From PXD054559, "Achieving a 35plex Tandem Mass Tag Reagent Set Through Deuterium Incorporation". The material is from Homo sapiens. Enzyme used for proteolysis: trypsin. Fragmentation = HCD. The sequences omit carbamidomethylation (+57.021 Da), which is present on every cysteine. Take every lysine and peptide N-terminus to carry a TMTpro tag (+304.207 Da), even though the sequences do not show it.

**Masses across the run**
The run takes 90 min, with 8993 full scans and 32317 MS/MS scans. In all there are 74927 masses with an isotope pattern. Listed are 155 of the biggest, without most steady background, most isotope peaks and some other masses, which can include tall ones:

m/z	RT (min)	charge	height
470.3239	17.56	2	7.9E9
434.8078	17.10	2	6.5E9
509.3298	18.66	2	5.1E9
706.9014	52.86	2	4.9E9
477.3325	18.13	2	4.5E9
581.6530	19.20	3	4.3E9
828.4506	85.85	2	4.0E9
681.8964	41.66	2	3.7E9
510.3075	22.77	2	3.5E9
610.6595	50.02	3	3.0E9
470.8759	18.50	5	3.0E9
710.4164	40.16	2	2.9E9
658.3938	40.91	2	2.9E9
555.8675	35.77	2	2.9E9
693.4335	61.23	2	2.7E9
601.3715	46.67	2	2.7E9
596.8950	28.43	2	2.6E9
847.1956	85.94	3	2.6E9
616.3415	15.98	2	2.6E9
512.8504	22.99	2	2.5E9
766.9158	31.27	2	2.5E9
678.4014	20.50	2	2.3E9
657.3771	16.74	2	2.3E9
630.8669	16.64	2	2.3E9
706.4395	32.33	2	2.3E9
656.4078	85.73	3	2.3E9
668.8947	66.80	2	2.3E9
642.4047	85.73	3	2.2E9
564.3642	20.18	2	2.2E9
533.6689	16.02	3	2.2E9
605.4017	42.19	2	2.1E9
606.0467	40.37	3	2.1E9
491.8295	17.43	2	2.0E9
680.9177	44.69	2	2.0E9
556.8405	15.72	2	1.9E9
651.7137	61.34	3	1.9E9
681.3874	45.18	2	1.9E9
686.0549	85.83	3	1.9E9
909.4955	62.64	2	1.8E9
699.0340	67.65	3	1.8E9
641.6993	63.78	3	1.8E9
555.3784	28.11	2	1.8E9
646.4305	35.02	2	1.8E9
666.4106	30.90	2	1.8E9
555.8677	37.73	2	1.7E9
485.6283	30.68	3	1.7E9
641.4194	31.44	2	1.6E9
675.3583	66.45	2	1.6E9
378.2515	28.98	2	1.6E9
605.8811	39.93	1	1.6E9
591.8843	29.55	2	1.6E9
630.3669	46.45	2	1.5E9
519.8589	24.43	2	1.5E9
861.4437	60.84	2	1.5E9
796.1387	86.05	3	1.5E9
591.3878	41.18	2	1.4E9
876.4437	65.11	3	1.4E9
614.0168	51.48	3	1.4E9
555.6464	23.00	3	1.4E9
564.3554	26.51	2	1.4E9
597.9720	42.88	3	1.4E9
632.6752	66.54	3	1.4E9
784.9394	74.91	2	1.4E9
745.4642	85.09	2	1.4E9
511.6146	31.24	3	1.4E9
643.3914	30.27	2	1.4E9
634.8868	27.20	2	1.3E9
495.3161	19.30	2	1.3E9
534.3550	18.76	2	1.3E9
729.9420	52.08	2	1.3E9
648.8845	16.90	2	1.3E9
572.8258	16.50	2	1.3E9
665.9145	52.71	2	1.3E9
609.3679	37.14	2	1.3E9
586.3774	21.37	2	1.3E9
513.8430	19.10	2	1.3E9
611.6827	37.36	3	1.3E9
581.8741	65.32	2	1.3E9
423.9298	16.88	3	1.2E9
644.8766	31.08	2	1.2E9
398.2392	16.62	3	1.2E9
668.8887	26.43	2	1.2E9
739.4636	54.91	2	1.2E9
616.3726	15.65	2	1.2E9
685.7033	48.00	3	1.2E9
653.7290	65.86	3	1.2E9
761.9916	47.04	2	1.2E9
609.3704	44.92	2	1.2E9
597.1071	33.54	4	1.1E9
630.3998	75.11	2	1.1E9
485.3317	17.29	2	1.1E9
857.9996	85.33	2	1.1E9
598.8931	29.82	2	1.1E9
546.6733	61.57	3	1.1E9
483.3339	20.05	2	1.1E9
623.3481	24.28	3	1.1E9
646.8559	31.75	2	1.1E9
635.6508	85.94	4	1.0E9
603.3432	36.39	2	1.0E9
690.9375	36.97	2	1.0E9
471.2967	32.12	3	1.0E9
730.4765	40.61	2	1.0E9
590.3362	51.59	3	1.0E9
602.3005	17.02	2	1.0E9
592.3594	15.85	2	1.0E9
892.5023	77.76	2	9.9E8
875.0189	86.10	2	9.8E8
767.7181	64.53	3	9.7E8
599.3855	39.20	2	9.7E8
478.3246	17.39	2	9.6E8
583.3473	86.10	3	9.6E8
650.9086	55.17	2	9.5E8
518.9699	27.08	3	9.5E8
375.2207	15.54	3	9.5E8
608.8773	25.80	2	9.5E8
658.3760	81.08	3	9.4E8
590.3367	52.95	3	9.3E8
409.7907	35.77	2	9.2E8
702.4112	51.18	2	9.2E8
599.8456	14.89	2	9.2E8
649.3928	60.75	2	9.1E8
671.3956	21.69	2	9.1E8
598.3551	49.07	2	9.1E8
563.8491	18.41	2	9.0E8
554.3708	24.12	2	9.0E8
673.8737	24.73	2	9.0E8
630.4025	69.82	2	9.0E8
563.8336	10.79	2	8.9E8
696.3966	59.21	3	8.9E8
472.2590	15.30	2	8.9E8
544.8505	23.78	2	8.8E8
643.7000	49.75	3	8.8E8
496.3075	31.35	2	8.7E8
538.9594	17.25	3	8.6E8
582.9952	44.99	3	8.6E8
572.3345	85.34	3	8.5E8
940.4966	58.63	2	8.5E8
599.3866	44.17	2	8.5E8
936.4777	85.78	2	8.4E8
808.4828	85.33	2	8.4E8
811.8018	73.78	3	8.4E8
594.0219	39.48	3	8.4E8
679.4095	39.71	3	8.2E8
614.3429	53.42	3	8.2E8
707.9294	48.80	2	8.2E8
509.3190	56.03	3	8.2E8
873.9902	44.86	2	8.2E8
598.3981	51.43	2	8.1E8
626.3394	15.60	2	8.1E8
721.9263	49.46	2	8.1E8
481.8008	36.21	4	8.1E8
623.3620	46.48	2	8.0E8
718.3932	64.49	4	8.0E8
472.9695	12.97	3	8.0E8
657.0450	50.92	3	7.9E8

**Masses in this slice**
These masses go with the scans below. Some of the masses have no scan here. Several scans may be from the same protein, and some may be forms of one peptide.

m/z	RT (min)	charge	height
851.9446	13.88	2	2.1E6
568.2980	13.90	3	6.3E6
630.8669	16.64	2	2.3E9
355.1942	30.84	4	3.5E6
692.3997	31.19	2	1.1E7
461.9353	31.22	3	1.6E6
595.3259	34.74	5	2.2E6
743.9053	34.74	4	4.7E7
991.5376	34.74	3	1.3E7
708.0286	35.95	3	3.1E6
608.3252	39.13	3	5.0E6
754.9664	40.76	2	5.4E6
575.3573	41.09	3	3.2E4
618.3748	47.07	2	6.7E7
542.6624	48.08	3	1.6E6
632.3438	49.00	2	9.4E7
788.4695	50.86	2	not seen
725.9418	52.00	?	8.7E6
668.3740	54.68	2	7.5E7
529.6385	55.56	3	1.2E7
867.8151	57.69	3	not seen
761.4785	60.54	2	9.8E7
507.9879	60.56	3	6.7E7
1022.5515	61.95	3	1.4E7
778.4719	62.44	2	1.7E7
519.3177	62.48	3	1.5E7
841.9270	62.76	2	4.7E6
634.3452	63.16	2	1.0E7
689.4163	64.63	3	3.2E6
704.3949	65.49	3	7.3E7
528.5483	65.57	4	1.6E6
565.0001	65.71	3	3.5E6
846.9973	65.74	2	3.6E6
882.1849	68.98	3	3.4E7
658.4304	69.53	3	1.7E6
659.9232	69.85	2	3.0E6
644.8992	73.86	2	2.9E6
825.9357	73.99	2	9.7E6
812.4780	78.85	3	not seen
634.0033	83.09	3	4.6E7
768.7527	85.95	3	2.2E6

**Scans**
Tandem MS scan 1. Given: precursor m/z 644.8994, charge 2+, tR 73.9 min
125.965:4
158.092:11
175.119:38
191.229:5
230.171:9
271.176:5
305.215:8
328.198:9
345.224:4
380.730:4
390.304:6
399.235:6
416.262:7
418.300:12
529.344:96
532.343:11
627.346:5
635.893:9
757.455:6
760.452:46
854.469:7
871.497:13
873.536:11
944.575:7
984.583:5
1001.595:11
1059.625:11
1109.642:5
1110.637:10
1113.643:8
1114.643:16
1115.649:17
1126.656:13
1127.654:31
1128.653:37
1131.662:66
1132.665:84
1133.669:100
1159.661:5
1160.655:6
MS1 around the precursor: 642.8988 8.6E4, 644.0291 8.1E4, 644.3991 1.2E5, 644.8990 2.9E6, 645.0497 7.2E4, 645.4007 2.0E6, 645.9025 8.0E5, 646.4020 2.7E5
Top candidate: LNLDLAGLR [0.99]
Marked peaks: {"y1 +R": 175.119, "y3 +GL": 345.224, "y4 +A": 416.262, "y5 +L": 529.344, "y7 +LD": 757.455, "y8 +N": 871.497, "b1 +L": 418.300, "b2 +N": 532.343, "b4 +LD": 760.452, "b5 +L": 873.536, "b6 +A": 944.575, "b7 +G": 1001.595, "y1-NH3": 158.092, "y2-NH3": 271.176, "y3-NH3": 328.198, "y4-NH3": 399.235, "y6-NH3": 627.346, "y8-NH3": 854.469, "a1": 390.304, "precursor-H2O²⁺": 635.893, "tag ion": 305.215}

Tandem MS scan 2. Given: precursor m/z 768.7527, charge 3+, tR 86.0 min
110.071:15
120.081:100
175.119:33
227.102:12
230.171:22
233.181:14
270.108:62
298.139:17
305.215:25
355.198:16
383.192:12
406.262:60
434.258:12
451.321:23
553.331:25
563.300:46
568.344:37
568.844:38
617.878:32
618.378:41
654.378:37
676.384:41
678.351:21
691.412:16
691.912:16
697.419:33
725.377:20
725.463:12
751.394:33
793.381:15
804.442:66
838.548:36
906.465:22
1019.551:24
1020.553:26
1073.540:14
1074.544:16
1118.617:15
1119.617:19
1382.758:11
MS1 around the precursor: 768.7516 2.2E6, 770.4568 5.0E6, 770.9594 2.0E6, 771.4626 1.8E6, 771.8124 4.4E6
Top candidate: EEIQPGDIVIIDQFIDR [0.99]
Marked peaks: {"y1 +R": 175.119, "y5": 678.351, "y6 +D": 793.381, "y7 +I": 906.465, "y8 +I": 1019.551, "y9 +V": 1118.617, "b1 +E": 434.258, "b2 +E": 563.300, "b3 +I": 676.384, "b4 +Q": 804.442, "b7 +PGD": 1073.540, "a1": 406.262, "PGD internal": 270.108, "PGDI internal": 383.192, "imm. F": 120.081, "tag ion": 305.215, "y8 13C": 1020.553, "b7 13C": 1074.544, "y9 13C": 1119.617}

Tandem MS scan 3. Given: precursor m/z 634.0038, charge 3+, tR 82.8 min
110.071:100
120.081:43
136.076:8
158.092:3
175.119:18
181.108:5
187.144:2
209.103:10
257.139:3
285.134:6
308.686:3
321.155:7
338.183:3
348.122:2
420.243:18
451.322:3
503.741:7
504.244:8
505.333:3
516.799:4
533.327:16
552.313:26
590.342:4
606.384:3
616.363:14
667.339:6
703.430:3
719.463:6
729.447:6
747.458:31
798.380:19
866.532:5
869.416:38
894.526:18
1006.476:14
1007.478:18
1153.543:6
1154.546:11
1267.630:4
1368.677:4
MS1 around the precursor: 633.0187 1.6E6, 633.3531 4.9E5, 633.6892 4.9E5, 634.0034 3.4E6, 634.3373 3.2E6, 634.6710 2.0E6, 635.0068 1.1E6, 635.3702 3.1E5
Top candidate: DITLFHAMDTLYR [0.99]
Marked peaks: {"y1 +R": 175.119, "y2 +Y": 338.183, "y4 +TL": 552.313, "y5 +D": 667.339, "y6 +M": 798.380, "y7 +A": 869.416, "y8 +H": 1006.476, "y8²⁺": 503.741, "y9 +F": 1153.543, "b1 +D": 420.243, "b2 +I": 533.327, "b4 +TL": 747.458, "b5 +F": 894.526, "y1-NH3": 158.092, "y2-NH3": 321.155, "b3-H2O": 616.363, "b4-H2O": 729.447, "a2": 505.333, "a4": 719.463, "a5": 866.532, "HA-CO internal": 181.108, "HA internal": 209.103, "FH-CO internal": 257.139, "FH internal": 285.134, "MDT internal": 348.122, "imm. H": 110.071, "imm. F": 120.081, "imm. Y": 136.076}

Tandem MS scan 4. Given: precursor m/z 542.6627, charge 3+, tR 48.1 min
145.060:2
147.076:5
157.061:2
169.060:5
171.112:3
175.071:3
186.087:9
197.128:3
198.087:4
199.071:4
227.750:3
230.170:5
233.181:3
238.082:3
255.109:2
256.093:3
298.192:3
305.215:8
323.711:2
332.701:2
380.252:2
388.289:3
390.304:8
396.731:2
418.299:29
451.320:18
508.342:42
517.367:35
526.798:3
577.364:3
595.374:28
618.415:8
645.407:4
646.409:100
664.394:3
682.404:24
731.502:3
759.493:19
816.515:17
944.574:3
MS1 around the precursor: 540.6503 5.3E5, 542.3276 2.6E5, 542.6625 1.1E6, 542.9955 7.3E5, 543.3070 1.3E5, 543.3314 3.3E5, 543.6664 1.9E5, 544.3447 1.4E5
Top candidate: LVELGQSSGK [0.99]
Marked peaks: {"y1 +K": 451.320, "y2 +G": 508.342, "y3 +S": 595.374, "y3²⁺": 298.192, "y4 +S": 682.404, "b1 +L": 418.299, "b2 +V": 517.367, "b3 +E": 646.409, "b4 +L": 759.493, "b5 +G": 816.515, "b6 +Q": 944.574, "y3-H2O": 577.364, "y4-H2O": 664.394, "y4-H2O²⁺": 332.701, "y5-H2O²⁺": 396.731, "a1": 390.304, "a3": 618.415, "a4": 731.502, "SG internal": 145.060, "SS-CO internal": 147.076, "SS-H2O internal": 157.061, "LG internal": 171.112, "SS internal": 175.071, "GQ internal": 186.087, "tag ion": 305.215}

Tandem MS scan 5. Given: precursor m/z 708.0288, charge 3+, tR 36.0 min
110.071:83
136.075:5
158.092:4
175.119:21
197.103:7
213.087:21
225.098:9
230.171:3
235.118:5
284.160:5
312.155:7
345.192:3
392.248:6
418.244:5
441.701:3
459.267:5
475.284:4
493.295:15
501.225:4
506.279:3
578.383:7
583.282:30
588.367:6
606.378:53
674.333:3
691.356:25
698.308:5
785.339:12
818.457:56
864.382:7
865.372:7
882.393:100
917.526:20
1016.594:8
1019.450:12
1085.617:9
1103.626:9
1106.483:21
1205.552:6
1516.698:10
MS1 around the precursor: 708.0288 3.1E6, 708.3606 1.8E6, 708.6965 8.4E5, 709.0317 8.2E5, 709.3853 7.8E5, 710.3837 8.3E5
Top candidate: STLPDVVSHPSDASSYR [0.99]
Marked peaks: {"y1 +R": 175.119, "y5": 583.282, "y6 +D": 698.308, "y7 +S": 785.339, "y8 +P": 882.393, "y8²⁺": 441.701, "y9 +H": 1019.450, "y10 +S": 1106.483, "y11 +V": 1205.552, "y14 +PDV": 1516.698, "b1 +S": 392.248, "b2 +T": 493.295, "b3 +L": 606.378, "b5 +PD": 818.457, "b6 +V": 917.526, "b7 +V": 1016.594, "b8 +S": 1103.626, "y1-NH3": 158.092, "y8-H2O": 864.382, "y8-NH3": 865.372, "y9-H2O²⁺": 501.225, "b2-H2O": 475.284, "b3-H2O": 588.367, "b8-H2O": 1085.617, "a3": 578.383, "SH-CO internal": 197.103, "PD internal": 213.087, "SH internal": 225.098, "HP internal": 235.118, "PDV internal": 312.155, "imm. H": 110.071, "imm. Y": 136.075}

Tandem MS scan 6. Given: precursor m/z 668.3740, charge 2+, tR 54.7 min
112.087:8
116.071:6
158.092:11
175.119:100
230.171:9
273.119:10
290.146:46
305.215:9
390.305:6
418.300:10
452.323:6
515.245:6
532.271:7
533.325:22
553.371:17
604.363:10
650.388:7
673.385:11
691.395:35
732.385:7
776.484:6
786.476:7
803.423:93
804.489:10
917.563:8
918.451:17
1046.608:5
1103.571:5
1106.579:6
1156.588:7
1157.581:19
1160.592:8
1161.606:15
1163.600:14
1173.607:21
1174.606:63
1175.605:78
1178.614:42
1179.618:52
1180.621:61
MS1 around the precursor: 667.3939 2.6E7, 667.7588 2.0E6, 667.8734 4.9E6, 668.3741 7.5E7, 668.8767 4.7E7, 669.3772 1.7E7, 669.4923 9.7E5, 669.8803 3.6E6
Top candidate: LDASILEDR [0.99]
Marked peaks: {"y1 +R": 175.119, "y2 +D": 290.146, "y4 +LE": 532.271, "y6 +SI": 732.385, "y7 +A": 803.423, "y8 +D": 918.451, "b1 +L": 418.300, "b2 +D": 533.325, "b3 +A": 604.363, "b4 +S": 691.395, "b6 +IL": 917.563, "b7 +E": 1046.608, "y1-NH3": 158.092, "y2-NH3": 273.119, "y4-NH3": 515.245, "b4-H2O": 673.385, "b5-H2O": 786.476, "a1": 390.305, "imm. R-NH3": 112.087, "tag ion": 305.215}

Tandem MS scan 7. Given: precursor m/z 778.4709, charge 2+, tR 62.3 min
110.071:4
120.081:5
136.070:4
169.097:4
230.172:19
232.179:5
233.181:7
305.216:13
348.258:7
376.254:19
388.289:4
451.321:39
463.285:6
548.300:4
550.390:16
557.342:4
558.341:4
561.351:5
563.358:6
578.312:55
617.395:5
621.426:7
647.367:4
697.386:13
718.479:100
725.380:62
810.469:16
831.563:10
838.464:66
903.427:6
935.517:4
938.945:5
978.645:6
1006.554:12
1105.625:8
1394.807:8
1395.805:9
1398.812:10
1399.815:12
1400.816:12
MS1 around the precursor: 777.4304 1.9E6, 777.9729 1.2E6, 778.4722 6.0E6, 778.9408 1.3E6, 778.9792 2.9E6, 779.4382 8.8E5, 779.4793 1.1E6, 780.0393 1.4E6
Top candidate: ASDFLPAVK [0.99]
Marked peaks: {"y1 +K": 451.321, "y2 +V": 550.390, "y3 +A": 621.426, "y4 +P": 718.479, "y5 +L": 831.563, "b1 +A": 376.254, "b2 +S": 463.285, "b3 +D": 578.312, "b4 +F": 725.380, "b5 +L": 838.464, "b6 +P": 935.517, "b7 +A": 1006.554, "b8 +V": 1105.625, "a1": 348.258, "a4": 697.386, "a5": 810.469, "PA internal": 169.097, "imm. F": 120.081, "tag ion": 305.216}

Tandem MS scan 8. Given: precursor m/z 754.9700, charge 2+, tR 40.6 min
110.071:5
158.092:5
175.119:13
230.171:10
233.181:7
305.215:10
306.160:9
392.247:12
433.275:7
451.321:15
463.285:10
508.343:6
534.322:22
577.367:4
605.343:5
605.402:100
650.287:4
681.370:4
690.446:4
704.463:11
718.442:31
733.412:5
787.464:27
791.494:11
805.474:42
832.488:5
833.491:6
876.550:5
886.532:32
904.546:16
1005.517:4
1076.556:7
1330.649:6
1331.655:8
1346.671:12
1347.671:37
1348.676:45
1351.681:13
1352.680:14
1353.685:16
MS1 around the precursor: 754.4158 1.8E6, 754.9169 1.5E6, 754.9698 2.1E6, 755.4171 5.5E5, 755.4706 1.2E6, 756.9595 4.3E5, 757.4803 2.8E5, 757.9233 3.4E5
Top candidate: SAAALSVPGK [0.99]
Marked peaks: {"y1 +K": 451.321, "y2 +G": 508.343, "y3 +P": 605.402, "y4 +V": 704.463, "y5 +S": 791.494, "b1 +S": 392.247, "b2 +A": 463.285, "b3 +A": 534.322, "b5 +AL": 718.442, "b6 +S": 805.474, "b7 +V": 904.546, "b6-H2O": 787.464, "b7-H2O": 886.532, "a5": 690.446, "a7": 876.550, "tag ion": 305.215}

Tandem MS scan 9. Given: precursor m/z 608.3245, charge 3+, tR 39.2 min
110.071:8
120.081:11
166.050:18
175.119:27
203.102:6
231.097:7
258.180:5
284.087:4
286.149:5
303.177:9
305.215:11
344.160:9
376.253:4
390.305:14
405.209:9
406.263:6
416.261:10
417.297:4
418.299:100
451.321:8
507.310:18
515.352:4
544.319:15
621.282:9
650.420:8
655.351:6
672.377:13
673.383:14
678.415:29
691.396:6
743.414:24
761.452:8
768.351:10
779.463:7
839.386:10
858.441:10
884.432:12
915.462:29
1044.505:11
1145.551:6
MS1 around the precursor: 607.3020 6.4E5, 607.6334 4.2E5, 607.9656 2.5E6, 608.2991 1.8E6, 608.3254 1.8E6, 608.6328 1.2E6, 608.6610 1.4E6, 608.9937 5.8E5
Top candidate: LPYTEGDAQQLQR [0.99]
Marked peaks: {"y1 +R": 175.119, "y2 +Q": 303.177, "y3 +L": 416.261, "y4 +Q": 544.319, "y5 +Q": 672.377, "y6 +A": 743.414, "y7 +D": 858.441, "y8 +G": 915.462, "y9 +E": 1044.505, "y10 +T": 1145.551, "b1 +L": 418.299, "b2 +P": 515.352, "b3 +Y": 678.415, "b4 +T": 779.463, "y2-NH3": 286.149, "y5-NH3": 655.351, "b4-H2O": 761.452, "a1": 390.305, "a3": 650.420, "TE-CO internal": 203.102, "TE internal": 231.097, "tag ion": 305.215}

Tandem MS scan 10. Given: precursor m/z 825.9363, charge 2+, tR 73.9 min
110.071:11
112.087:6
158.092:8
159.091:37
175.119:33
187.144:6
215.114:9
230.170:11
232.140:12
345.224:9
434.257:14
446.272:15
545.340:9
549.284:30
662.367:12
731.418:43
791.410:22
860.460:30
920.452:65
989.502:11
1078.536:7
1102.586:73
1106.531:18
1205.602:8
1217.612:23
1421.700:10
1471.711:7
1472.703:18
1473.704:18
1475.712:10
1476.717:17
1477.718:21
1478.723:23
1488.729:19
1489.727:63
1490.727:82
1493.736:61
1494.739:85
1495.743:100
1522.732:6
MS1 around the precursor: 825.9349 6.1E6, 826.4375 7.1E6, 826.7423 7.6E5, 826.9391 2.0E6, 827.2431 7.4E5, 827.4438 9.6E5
Top candidate: EDLEEWVTIGR [0.99]
Marked peaks: {"y1 +R": 175.119, "y2 +G": 232.140, "y3 +I": 345.224, "y4 +T": 446.272, "y5 +V": 545.340, "y6 +W": 731.418, "y7 +E": 860.460, "y8 +E": 989.502, "y9 +L": 1102.586, "y10 +D": 1217.612, "b1 +E": 434.257, "b2 +D": 549.284, "b3 +L": 662.367, "b4 +E": 791.410, "b5 +E": 920.452, "b6 +W": 1106.531, "b7 +V": 1205.602, "y1-NH3": 158.092, "y2-NH3": 215.114, "a6": 1078.536, "imm. R-NH3": 112.087, "imm. W": 159.091}

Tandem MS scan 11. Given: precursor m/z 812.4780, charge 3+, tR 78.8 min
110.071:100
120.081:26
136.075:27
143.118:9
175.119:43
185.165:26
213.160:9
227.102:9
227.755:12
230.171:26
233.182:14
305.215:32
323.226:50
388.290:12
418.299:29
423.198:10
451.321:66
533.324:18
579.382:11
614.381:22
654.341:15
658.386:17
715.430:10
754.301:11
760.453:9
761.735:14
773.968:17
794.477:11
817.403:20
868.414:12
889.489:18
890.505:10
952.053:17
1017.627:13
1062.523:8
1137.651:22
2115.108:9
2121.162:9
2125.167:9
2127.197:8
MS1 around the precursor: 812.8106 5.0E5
Top candidate: LDGGIEPYRLPEVIQK [0.90]
Marked peaks: {"y1 +K": 451.321, "y2 +Q": 579.382, "y6": 1017.627, "y10²⁺": 773.968, "y14²⁺": 952.053, "b1 +L": 418.299, "b2 +D": 533.324, "b5 +GGI": 760.453, "b6 +E": 889.489, "imm. Y": 136.075, "tag ion": 305.215}

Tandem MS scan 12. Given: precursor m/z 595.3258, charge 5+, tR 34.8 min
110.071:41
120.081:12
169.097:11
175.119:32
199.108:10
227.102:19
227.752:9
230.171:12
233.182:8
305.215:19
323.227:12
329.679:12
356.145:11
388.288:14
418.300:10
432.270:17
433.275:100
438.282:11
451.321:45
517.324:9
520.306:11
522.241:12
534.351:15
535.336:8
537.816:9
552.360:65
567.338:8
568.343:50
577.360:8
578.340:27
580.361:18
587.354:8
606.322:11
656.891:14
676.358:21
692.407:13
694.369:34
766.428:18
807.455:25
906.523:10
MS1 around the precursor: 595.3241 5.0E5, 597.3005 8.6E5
Top candidate: SQSSIVPEEEQAANKGEEK [0.99]
Marked peaks: {"y1 +K": 451.321, "y2 +E": 580.361, "y4 +GE": 766.428, "y6²⁺ +NK": 656.891, "y7²⁺ +A": 692.407, "b2 +SQ": 520.306, "b4 +SS": 694.369, "b5 +I": 807.455, "b6 +V": 906.523, "b4-H2O": 676.358, "PEE internal": 356.145, "tag ion": 305.215}

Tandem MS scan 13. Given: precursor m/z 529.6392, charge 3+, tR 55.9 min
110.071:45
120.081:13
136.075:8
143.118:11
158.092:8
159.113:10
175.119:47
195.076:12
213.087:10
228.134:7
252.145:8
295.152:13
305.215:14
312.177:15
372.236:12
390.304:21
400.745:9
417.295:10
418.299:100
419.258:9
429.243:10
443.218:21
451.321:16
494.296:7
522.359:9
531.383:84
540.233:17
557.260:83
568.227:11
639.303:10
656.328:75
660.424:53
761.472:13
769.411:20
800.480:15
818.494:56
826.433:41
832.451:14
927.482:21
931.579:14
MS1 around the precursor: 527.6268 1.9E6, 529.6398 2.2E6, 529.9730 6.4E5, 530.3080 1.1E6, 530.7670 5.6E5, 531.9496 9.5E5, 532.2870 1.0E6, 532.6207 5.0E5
Top candidate: LLETGLVNMHR [0.99]
Marked peaks: {"y1 +R": 175.119, "y2 +H": 312.177, "y3 +M": 443.218, "y4 +N": 557.260, "y5 +V": 656.328, "y6 +L": 769.411, "y7 +G": 826.433, "y8 +T": 927.482, "b1 +L": 418.299, "b2 +L": 531.383, "b3 +E": 660.424, "b4 +T": 761.472, "b5 +G": 818.494, "b6 +L": 931.579, "y1-NH3": 158.092, "y2-NH3": 295.152, "y4-NH3": 540.233, "y5-NH3": 639.303, "b5-H2O": 800.480, "a1": 390.304, "imm. H": 110.071, "tag ion": 305.215}

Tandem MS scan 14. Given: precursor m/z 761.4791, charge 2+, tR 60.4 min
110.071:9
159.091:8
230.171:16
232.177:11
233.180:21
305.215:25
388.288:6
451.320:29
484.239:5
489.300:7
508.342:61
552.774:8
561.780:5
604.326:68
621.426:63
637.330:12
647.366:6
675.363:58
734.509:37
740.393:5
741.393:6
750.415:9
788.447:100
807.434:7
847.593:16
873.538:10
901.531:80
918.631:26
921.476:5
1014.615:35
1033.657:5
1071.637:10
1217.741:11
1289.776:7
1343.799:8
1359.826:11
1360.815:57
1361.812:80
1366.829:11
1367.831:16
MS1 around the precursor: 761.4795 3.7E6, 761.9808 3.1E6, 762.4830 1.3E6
Top candidate: PSDALILGK [0.99]
Marked peaks: {"y1 +K": 451.320, "y2 +G": 508.342, "y3 +L": 621.426, "y4 +I": 734.509, "y5 +L": 847.593, "y6 +A": 918.631, "y7 +D": 1033.657, "b2 +PS": 489.300, "b3 +D": 604.326, "b4 +A": 675.363, "b5 +L": 788.447, "b6 +I": 901.531, "b7 +L": 1014.615, "b8 +G": 1071.637, "a4": 647.366, "a6": 873.538, "tag ion": 305.215}

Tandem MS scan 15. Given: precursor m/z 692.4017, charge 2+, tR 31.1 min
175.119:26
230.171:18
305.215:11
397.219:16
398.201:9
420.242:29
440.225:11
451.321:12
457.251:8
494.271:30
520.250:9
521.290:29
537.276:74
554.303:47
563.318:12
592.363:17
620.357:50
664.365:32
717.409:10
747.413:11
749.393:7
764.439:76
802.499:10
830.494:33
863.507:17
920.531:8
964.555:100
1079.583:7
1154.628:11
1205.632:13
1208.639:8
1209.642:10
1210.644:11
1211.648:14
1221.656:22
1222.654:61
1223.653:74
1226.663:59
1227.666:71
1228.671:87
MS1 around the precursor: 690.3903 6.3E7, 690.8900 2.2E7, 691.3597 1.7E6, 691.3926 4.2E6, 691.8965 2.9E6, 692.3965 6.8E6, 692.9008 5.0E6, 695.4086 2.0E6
Top candidate: DTVPLPPGGAR [0.99]
Marked peaks: {"y1 +R": 175.119, "y5": 457.251, "y6 +P": 554.303, "y8 +PL": 764.439, "y9 +V": 863.507, "y10 +T": 964.555, "b1 +D": 420.242, "b2 +T": 521.290, "b3 +V": 620.357, "b4 +P": 717.409, "b5 +L": 830.494, "y5-NH3": 440.225, "y6-NH3": 537.276, "y8-NH3": 747.413, "a3": 592.363, "a5": 802.499, "tag ion": 305.215}

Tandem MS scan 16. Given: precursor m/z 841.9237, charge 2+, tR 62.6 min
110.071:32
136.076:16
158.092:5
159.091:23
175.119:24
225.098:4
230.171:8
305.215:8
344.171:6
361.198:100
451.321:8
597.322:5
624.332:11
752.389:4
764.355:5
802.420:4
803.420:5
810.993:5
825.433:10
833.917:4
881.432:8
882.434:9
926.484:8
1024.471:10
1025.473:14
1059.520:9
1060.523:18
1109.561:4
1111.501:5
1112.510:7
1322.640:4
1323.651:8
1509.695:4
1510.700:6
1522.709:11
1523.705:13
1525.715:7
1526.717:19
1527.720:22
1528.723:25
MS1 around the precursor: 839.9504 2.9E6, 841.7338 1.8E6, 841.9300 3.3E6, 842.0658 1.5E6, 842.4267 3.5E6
Top candidate: GFDQELNVDWR [0.99]
Marked peaks: {"y1 +R": 175.119, "y2 +W": 361.198, "y6": 802.420, "y8 +QE": 1059.520, "b3 +GFD": 624.332, "b4 +Q": 752.389, "b5 +E": 881.432, "y1-NH3": 158.092, "y2-NH3": 344.171, "imm. W": 159.091, "tag ion": 305.215, "b5 13C": 882.434}

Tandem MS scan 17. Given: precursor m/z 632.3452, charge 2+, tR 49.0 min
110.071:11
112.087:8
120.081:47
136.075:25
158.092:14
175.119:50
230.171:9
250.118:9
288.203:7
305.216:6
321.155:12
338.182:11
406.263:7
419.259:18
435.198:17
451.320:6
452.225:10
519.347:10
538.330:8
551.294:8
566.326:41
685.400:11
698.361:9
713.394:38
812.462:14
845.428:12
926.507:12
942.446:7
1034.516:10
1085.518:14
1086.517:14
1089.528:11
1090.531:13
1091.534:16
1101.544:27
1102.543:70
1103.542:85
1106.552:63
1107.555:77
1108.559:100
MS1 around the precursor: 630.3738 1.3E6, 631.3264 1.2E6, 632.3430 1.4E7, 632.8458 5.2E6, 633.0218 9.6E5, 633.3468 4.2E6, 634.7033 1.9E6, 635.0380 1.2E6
Top candidate: NFFVNYR [0.99]
Marked peaks: {"y1 +R": 175.119, "y2 +Y": 338.182, "y3 +N": 452.225, "y4 +V": 551.294, "y5 +F": 698.361, "y6 +F": 845.428, "b1 +N": 419.259, "b2 +F": 566.326, "b3 +F": 713.394, "b4 +V": 812.462, "b5 +N": 926.507, "y1-NH3": 158.092, "y2-NH3": 321.155, "y3-NH3": 435.198, "a2": 538.330, "a3": 685.400, "imm. R-NH3": 112.087, "imm. F": 120.081, "imm. Y": 136.075, "tag ion": 305.216}

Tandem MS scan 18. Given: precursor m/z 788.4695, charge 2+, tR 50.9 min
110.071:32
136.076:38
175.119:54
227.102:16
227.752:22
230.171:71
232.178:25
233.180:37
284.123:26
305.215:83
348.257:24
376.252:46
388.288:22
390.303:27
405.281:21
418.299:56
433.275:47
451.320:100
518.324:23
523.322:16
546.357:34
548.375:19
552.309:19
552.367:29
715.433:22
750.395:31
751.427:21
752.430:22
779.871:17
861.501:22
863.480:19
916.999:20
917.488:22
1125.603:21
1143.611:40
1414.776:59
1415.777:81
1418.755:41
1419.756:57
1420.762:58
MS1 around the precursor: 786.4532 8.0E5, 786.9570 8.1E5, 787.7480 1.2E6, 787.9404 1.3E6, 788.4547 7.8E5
Top candidate: IQLSDYTK [0.99]
Marked peaks: {"y1 +K": 451.320, "y2 +T": 552.367, "y3 +Y": 715.433, "y5 +SD": 917.488, "b1 +I": 418.299, "b2 +Q": 546.357, "b5 +LSD": 861.501, "b7 +YT": 1125.603, "a1": 390.303, "imm. Y": 136.076, "tag ion": 305.215}

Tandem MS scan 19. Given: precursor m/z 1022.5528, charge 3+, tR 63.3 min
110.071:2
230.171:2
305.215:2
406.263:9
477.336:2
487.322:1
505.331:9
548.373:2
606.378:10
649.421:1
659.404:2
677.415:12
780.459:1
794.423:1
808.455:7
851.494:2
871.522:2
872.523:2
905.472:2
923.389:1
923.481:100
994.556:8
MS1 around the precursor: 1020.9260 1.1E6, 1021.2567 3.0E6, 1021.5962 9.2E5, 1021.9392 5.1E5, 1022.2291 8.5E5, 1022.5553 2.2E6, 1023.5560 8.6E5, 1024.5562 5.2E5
Top candidate: ADTTTPTTIDPIHEPPSLPPEPK picked at isotope +3 [0.60]; alternatively another sequence or form [0.40]
Marked peaks: {"y2 +PK": 548.373, "y3 +E": 677.415, "y5 +PP": 871.522, "b5": 794.423, "y3-H2O": 659.404, "imm. H": 110.071, "tag ion": 305.215, "y5 13C": 872.523}

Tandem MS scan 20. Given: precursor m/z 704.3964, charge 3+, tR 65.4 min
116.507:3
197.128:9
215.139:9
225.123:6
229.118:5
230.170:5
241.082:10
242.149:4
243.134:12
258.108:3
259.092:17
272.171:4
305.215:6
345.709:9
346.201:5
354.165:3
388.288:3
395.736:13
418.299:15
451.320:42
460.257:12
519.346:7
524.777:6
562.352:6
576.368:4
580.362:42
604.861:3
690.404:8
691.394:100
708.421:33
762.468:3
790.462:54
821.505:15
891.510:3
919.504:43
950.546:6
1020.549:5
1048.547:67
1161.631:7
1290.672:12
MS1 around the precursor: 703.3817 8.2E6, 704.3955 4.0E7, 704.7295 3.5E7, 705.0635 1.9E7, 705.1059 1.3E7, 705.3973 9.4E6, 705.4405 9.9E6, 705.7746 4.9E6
Top candidate: LTGDVEELEIQEK [0.99]
Marked peaks: {"y1 +K": 451.320, "y2 +E": 580.362, "y3 +Q": 708.421, "y4 +I": 821.505, "y5 +E": 950.546, "b1 +L": 418.299, "b2 +T": 519.346, "b3 +G": 576.368, "b4 +D": 691.394, "b5 +V": 790.462, "b6 +E": 919.504, "b7 +E": 1048.547, "b8 +L": 1161.631, "b9 +E": 1290.672, "y2-H2O": 562.352, "y3-H2O": 690.404, "y3-H2O²⁺": 345.709, "y3-NH3²⁺": 346.201, "a5": 762.468, "a6": 891.510, "a7": 1020.549, "EL-CO internal": 215.139, "EL-H2O internal": 225.123, "VE internal": 229.118, "EE-H2O internal": 241.082, "IQ internal": 242.149, "EL internal": 243.134, "QE internal": 258.108, "EE internal": 259.092, "tag ion": 305.215}

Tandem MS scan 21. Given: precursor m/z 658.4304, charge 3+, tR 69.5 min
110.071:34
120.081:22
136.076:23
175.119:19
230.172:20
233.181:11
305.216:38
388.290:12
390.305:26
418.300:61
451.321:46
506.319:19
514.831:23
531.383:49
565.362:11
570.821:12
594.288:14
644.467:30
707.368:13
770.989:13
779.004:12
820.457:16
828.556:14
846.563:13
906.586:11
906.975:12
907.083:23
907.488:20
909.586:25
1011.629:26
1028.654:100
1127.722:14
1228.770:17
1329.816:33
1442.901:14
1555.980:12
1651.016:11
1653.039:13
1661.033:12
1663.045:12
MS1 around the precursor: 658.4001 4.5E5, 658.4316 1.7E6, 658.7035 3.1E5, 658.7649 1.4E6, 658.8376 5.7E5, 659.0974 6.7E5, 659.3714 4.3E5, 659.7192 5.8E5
Top candidate: ILITTVPPNLRK [0.99]
Marked peaks: {"y1 +K": 451.321, "y6": 1028.654, "y6²⁺": 514.831, "y7 +V": 1127.722, "y8 +T": 1228.770, "y9 +T": 1329.816, "y10 +I": 1442.901, "y11 +L": 1555.980, "b1 +I": 418.300, "b2 +L": 531.383, "b3 +I": 644.467, "b5 +TT": 846.563, "y6-NH3": 1011.629, "y6-NH3²⁺": 506.319, "b5-H2O": 828.556, "a1": 390.305, "tag ion": 305.216}

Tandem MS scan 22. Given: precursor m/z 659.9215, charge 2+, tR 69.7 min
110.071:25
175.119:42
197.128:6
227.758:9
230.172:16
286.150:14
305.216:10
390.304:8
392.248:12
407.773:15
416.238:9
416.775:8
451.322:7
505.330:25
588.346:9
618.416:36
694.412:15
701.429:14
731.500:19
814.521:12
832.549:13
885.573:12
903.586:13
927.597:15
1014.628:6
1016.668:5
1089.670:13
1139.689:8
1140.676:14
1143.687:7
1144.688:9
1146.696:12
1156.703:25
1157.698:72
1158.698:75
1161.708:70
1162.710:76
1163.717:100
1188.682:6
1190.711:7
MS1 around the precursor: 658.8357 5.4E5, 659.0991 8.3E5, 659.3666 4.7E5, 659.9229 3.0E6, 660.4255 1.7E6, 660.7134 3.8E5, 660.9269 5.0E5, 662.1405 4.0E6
Top candidate: SLILTALQR [0.99]
Marked peaks: {"y1 +R": 175.119, "y5": 588.346, "y6 +L": 701.429, "y7 +I": 814.521, "y8 +L": 927.597, "b1 +S": 392.248, "b2 +L": 505.330, "b3 +I": 618.416, "b4 +L": 731.500, "b5 +T": 832.549, "b6 +A": 903.586, "b7 +L": 1016.668, "y2-NH3": 286.150, "b6-H2O": 885.573, "tag ion": 305.216}

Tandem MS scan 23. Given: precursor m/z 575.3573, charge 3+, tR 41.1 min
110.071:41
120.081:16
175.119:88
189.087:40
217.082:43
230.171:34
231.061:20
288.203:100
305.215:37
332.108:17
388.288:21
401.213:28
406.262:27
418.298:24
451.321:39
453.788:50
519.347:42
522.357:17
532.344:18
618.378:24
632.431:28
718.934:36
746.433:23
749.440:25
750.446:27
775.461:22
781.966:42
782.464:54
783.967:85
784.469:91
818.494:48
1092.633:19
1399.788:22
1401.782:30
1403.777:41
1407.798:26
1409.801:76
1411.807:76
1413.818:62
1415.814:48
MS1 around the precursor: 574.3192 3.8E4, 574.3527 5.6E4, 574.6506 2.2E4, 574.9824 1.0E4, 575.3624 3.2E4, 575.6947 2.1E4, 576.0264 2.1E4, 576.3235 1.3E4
Top candidate: TLLADKGEIR [0.99]
Marked peaks: {"y1 +R": 175.119, "y2 +I": 288.203, "y5²⁺ +KGE": 453.788, "y7 +AD": 1092.633, "b1 +T": 406.262, "b2 +L": 519.347, "b3 +L": 632.431, "b5 +AD": 818.494, "b8²⁺ +KGE": 718.934, "tag ion": 305.215}

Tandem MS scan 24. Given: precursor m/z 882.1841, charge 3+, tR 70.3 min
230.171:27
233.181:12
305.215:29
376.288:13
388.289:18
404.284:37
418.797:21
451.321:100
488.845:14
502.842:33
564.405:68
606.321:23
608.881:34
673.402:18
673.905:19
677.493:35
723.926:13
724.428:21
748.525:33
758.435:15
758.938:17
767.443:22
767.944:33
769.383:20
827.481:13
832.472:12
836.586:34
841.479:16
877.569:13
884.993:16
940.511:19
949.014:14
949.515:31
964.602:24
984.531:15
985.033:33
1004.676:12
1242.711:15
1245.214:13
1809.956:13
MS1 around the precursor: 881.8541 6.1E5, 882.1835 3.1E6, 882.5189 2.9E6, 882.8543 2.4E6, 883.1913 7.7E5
Top candidate: VKPAPDETSFSEALLK [0.99]
Marked peaks: {"y1 +K": 451.321, "y2 +L": 564.405, "y3 +L": 677.493, "y4 +A": 748.525, "y5 +E": 877.569, "y6 +S": 964.602, "b1 +V": 404.284, "b2 +K": 836.586, "b2²⁺": 418.797, "b4 +PA": 1004.676, "b4²⁺": 502.842, "b6²⁺ +PD": 608.881, "b7²⁺ +E": 673.402, "b8²⁺ +T": 723.926, "b9²⁺ +S": 767.443, "b12²⁺ +FSE": 949.014, "b13²⁺ +A": 984.531, "b9-H2O²⁺": 758.435, "b10-NH3²⁺": 832.472, "a1": 376.288, "tag ion": 305.215, "b7²⁺ 13C": 673.905, "b8²⁺ 13C": 724.428, "b9-H2O²⁺ 13C": 758.938, "b9²⁺ 13C": 767.944, "b12²⁺ 13C": 949.515, "b13²⁺ 13C": 985.033}

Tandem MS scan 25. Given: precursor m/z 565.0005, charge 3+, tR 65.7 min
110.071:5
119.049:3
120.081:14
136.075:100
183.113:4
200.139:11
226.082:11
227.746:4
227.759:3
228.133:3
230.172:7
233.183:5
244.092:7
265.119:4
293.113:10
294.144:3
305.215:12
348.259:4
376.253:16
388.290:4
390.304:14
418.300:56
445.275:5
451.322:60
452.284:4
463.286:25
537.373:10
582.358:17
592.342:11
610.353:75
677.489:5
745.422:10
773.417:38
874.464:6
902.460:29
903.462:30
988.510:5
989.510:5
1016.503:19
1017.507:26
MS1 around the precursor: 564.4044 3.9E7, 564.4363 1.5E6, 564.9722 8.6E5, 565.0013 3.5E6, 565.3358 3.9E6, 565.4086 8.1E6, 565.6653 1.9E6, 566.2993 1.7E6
Top candidate: ASFYENIIK [0.99]
Marked peaks: {"y1 +K": 451.322, "y3 +II": 677.489, "b1 +A": 376.253, "b2 +S": 463.286, "b3 +F": 610.353, "b4 +Y": 773.417, "b5 +E": 902.460, "b6 +N": 1016.503, "b2-H2O": 445.275, "b3-H2O": 592.342, "a1": 348.259, "a3": 582.358, "a4": 745.422, "a5": 874.464, "a6": 988.510, "NI-CO internal": 200.139, "EN-H2O internal": 226.082, "NI internal": 228.133, "EN internal": 244.092, "YE-CO internal": 265.119, "YE internal": 293.113, "imm. F": 120.081, "imm. Y": 136.075, "tag ion": 305.215, "b5 13C": 903.462, "a6 13C": 989.510}

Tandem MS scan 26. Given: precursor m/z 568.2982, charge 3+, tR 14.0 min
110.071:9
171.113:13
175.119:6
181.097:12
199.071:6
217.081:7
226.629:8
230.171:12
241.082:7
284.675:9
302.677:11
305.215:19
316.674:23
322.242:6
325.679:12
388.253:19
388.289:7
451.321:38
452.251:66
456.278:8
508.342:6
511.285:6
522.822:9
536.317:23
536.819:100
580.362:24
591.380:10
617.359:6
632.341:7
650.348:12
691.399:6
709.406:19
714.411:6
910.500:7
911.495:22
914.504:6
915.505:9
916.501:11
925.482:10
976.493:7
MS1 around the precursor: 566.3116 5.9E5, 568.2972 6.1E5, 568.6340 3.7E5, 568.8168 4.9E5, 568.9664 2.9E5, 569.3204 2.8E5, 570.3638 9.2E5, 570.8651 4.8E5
Top candidate: M(ox)PTQSEEEK [0.99]
Marked peaks: {"y1 +K": 451.321, "y2 +E": 580.362, "y3 +E": 709.406, "y5 +SE": 925.482, "b1 +M(ox)": 452.251, "b3 +PT": 650.348, "y3-H2O": 691.399, "b3-H2O": 632.341, "b4-CH4SO": 714.411, "tag ion": 305.215}

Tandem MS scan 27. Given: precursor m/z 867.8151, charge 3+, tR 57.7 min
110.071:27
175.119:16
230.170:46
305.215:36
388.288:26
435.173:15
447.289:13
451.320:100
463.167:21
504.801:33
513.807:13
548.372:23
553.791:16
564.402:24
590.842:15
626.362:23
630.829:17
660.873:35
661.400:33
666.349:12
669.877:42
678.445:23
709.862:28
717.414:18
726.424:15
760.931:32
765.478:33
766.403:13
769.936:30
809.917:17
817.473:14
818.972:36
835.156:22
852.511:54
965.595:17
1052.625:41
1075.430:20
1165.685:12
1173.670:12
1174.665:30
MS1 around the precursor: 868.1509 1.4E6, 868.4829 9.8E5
Top candidate: S(ph)KSDATASISLSSNLK [0.65]; alternatively SKS(ph)DATASISLSSNLK [0.35]
Marked peaks under the best match: {"y1 +K": 451.320, "y2 +L": 564.402, "y3 +N": 678.445, "y4 +S": 765.478, "y5 +S": 852.511, "y6 +L": 965.595, "y7 +S": 1052.625, "b4²⁺": 553.791, "b3-H3PO4²⁺": 447.289, "b4-H3PO4²⁺": 504.801, "b6-H3PO4²⁺": 590.842, "b6-H2O²⁺": 630.829, "b7-H3PO4²⁺": 626.362, "b7-H2O²⁺": 666.349, "b8-H3PO4²⁺": 669.877, "b8-H2O²⁺": 709.862, "b9-H3PO4²⁺": 726.424, "b9-H2O²⁺": 766.403, "b10-H3PO4²⁺": 769.936, "b10-H2O²⁺": 809.917, "precursor-H3PO4³⁺": 835.156, "tag ion": 305.215}

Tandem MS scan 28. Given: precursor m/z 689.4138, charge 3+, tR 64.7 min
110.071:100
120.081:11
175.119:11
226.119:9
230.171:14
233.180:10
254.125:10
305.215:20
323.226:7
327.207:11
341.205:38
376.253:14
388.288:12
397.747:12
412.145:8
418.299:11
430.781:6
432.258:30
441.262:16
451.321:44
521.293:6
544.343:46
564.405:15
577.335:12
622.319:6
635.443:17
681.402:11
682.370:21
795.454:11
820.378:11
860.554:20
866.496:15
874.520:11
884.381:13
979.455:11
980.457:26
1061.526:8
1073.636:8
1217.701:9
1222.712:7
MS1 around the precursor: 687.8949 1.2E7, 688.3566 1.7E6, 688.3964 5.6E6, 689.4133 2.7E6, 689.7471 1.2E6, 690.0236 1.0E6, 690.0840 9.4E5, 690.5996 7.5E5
Top candidate: APAHLSLPDPQALK [0.99]
Marked peaks: {"y1 +K": 451.321, "y2 +L": 564.405, "y3 +A": 635.443, "y5 +PQ": 860.554, "y5²⁺": 430.781, "b1 +A": 376.253, "b3 +PA": 544.343, "b4 +H": 681.402, "b4²⁺": 341.205, "b5²⁺ +L": 397.747, "b6²⁺ +S": 441.262, "b6-H2O²⁺": 432.258, "b8-H2O": 1073.636, "PQ internal": 226.119, "PDPQAL internal": 622.319, "imm. H": 110.071, "tag ion": 305.215}

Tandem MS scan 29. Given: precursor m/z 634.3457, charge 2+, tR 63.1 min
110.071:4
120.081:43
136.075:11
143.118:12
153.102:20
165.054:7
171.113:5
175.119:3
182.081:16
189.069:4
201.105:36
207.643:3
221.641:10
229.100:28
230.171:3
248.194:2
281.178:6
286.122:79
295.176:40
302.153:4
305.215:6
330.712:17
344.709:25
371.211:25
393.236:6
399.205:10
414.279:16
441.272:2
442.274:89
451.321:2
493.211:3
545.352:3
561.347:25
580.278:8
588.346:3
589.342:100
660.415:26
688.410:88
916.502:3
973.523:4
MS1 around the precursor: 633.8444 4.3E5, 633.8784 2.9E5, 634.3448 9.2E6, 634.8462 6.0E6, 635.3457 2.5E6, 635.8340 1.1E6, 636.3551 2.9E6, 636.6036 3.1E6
Top candidate: HFVPMGLY [0.99]
Marked peaks: {"y1 +Y": 182.081, "y5": 580.278, "b1 +H": 442.274, "b2 +F": 589.342, "b3 +V": 688.410, "b4²⁺ +P": 393.236, "b5 +M": 916.502, "b6 +G": 973.523, "a1": 414.279, "a2": 561.347, "a3": 660.415, "GL-CO internal": 143.118, "GL internal": 171.113, "MG internal": 189.069, "PM-CO internal": 201.105, "PM internal": 229.100, "PMG internal": 286.122, "MGL internal": 302.153, "PMGL internal": 399.205, "imm. H": 110.071, "imm. F": 120.081, "imm. Y": 136.075, "tag ion": 305.215}

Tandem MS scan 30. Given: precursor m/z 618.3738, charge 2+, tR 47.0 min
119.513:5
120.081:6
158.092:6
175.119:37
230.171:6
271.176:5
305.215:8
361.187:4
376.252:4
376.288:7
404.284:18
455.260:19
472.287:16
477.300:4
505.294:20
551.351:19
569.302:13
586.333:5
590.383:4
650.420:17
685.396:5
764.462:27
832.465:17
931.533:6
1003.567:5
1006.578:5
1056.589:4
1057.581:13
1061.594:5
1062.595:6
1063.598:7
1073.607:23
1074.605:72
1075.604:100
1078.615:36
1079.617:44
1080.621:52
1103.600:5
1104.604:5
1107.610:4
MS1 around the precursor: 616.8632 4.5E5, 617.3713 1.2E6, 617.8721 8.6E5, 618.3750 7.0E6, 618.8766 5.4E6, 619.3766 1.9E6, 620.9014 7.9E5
Top candidate: VFVNPSLR [0.99]
Marked peaks: {"y1 +R": 175.119, "y4 +PSL": 472.287, "y5 +N": 586.333, "y6 +V": 685.396, "y7 +F": 832.465, "b1 +V": 404.284, "b2 +F": 551.351, "b3 +V": 650.420, "b4 +N": 764.462, "y1-NH3": 158.092, "y2-NH3": 271.176, "y4-NH3": 455.260, "y5-NH3": 569.302, "a1": 376.288, "FVN internal": 361.187, "imm. F": 120.081, "tag ion": 305.215}

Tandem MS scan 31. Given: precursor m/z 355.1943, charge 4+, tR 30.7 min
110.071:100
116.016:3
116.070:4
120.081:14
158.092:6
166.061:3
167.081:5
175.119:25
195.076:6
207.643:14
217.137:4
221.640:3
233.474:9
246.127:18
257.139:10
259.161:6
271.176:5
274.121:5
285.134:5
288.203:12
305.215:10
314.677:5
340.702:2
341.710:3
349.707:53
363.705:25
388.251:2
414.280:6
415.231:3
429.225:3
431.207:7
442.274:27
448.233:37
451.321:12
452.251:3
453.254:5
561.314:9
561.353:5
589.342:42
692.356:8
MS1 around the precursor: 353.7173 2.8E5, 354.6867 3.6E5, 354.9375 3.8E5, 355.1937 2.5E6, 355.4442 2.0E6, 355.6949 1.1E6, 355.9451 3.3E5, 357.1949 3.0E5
Top candidate: HFHMICIR [0.99]
Marked peaks: {"y1 +R": 175.119, "y2 +I": 288.203, "y3 +C": 448.233, "y4 +I": 561.314, "y5 +M": 692.356, "b1 +H": 442.274, "b1²⁺": 221.640, "b2 +F": 589.342, "b3²⁺ +H": 363.705, "b4²⁺ +M": 429.225, "y1-NH3": 158.092, "y2-NH3": 271.176, "y3-NH3": 431.207, "a1": 414.280, "a2": 561.353, "IC-CO internal": 246.127, "FH-CO internal": 257.139, "IC internal": 274.121, "FH internal": 285.134, "imm. H": 110.071, "imm. F": 120.081, "tag ion": 305.215}

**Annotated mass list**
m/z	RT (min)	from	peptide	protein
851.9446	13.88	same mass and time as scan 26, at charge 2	M(ox)PTQSEEEK	MTA3
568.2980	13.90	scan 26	M(ox)PTQSEEEK	MTA3
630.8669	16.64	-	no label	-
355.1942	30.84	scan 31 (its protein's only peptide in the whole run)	HFHMICIR	MRGBP (rests on one peptide)
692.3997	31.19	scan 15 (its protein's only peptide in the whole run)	DTVPLPPGGAR	PCK2 (rests on one peptide)
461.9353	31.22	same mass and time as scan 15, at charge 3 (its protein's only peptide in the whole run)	DTVPLPPGGAR	PCK2 (rests on one peptide)
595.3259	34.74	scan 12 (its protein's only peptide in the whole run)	SQSSIVPEEEQAANKGEEK	SMARCE1 (rests on one peptide)
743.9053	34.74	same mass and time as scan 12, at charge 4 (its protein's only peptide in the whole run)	SQSSIVPEEEQAANKGEEK	SMARCE1 (rests on one peptide)
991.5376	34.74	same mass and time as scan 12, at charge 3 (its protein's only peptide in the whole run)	SQSSIVPEEEQAANKGEEK	SMARCE1 (rests on one peptide)
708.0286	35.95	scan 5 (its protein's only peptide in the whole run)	STLPDVVSHPSDASSYR	HOXA13 (rests on one peptide)
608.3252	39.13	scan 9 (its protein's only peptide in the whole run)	LPYTEGDAQQLQR	RAP1GAP (rests on one peptide)
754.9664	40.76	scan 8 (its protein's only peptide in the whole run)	SAAALSVPGK	HEATR6 (rests on one peptide)
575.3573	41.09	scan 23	TLLADKGEIR	MTA3 (or a close relative)
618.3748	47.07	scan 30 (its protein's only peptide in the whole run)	VFVNPSLR	PDF (rests on one peptide)
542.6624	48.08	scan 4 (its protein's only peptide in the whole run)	LVELGQSSGK	ATG4D (rests on one peptide)
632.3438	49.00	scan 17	NFFVNYR	RCOR1 (or a close relative)
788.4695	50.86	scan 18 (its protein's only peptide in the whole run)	IQLSDYTK	DPP4 (rests on one peptide)
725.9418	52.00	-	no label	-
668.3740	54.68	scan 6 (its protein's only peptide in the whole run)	LDASILEDR	DPF2 (rests on one peptide)
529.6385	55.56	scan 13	LLETGLVNMHR	MON2
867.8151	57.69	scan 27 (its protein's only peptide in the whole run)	S(ph)KSDATASISLSSNLK (site uncertain)	PI4KB (rests on one peptide)
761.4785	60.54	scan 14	PSDALILGK	MTAP
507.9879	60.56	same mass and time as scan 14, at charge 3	PSDALILGK	MTAP
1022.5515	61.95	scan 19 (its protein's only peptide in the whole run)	ADTTTPTTIDPIHEPPSLPPEPK picked at isotope +3 (uncertain)	BRD4, if the peptide is right (rests on one peptide)
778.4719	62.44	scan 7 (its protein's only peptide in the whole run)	ASDFLPAVK	KATNB1 (rests on one peptide)
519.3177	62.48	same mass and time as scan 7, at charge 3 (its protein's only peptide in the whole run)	ASDFLPAVK	KATNB1 (rests on one peptide)
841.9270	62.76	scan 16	GFDQELNVDWR	CMTR1
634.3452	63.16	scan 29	HFVPMGLY	CMTR1
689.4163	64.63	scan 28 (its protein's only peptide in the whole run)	APAHLSLPDPQALK	GRN (rests on one peptide)
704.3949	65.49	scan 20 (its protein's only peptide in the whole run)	LTGDVEELEIQEK	CPSF3 (rests on one peptide)
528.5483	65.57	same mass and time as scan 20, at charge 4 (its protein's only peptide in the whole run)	LTGDVEELEIQEK	CPSF3 (rests on one peptide)
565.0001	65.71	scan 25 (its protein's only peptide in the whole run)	ASFYENIIK	DOCK5 (rests on one peptide)
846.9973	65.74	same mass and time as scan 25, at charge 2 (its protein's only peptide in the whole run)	ASFYENIIK	DOCK5 (rests on one peptide)
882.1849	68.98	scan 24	VKPAPDETSFSEALLK	ILF2
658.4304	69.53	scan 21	ILITTVPPNLRK	ILF2
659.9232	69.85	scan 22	SLILTALQR	IPO4
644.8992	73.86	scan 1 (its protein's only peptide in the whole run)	LNLDLAGLR	CNTLN (rests on one peptide)
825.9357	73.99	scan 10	EDLEEWVTIGR	IPO4
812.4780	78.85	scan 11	LDGGIEPYRLPEVIQK	RCOR1
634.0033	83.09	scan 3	DITLFHAMDTLYR	MTA3
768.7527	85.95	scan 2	EEIQPGDIVIIDQFIDR	MTAP

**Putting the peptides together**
- Scans 2 and 14: 2 peptides of S-methyl-5'-thioadenosine phosphorylase (MTAP, Q13126). These scans cover residues 41-49 and 100-116 of its 283 residues.
- Scans 3, 23 and 26: 3 peptides of Metastasis-associated protein MTA3 (MTA3, Q9BTC8). These scans cover residues 142-151, 231-243 and 418-426 of its 594 residues. 1 of the peptides could also come from a close relative.
- Scans 10 and 22: 2 peptides of Importin-4 (IPO4, Q8TEX9). These scans cover residues 82-90 and 993-1003 of its 1081 residues.
- Scans 11 and 17: 2 peptides of REST corepressor 1 (RCOR1, Q9UKL0). These scans cover residues 366-381 and 422-428 of its 485 residues. 1 of the peptides could also come from a close relative.
- Scans 16 and 29: 2 peptides of Cap-specific mRNA (nucleoside-2'-O-)-methyltransferase 1 (CMTR1, Q8N1G2). These scans cover residues 134-144 and 742-749 of its 835 residues.
- Scans 21 and 24: 2 peptides of Interleukin enhancer-binding factor 2 (ILF2, Q12905). These scans cover residues 44-59 and 175-186 of its 390 residues.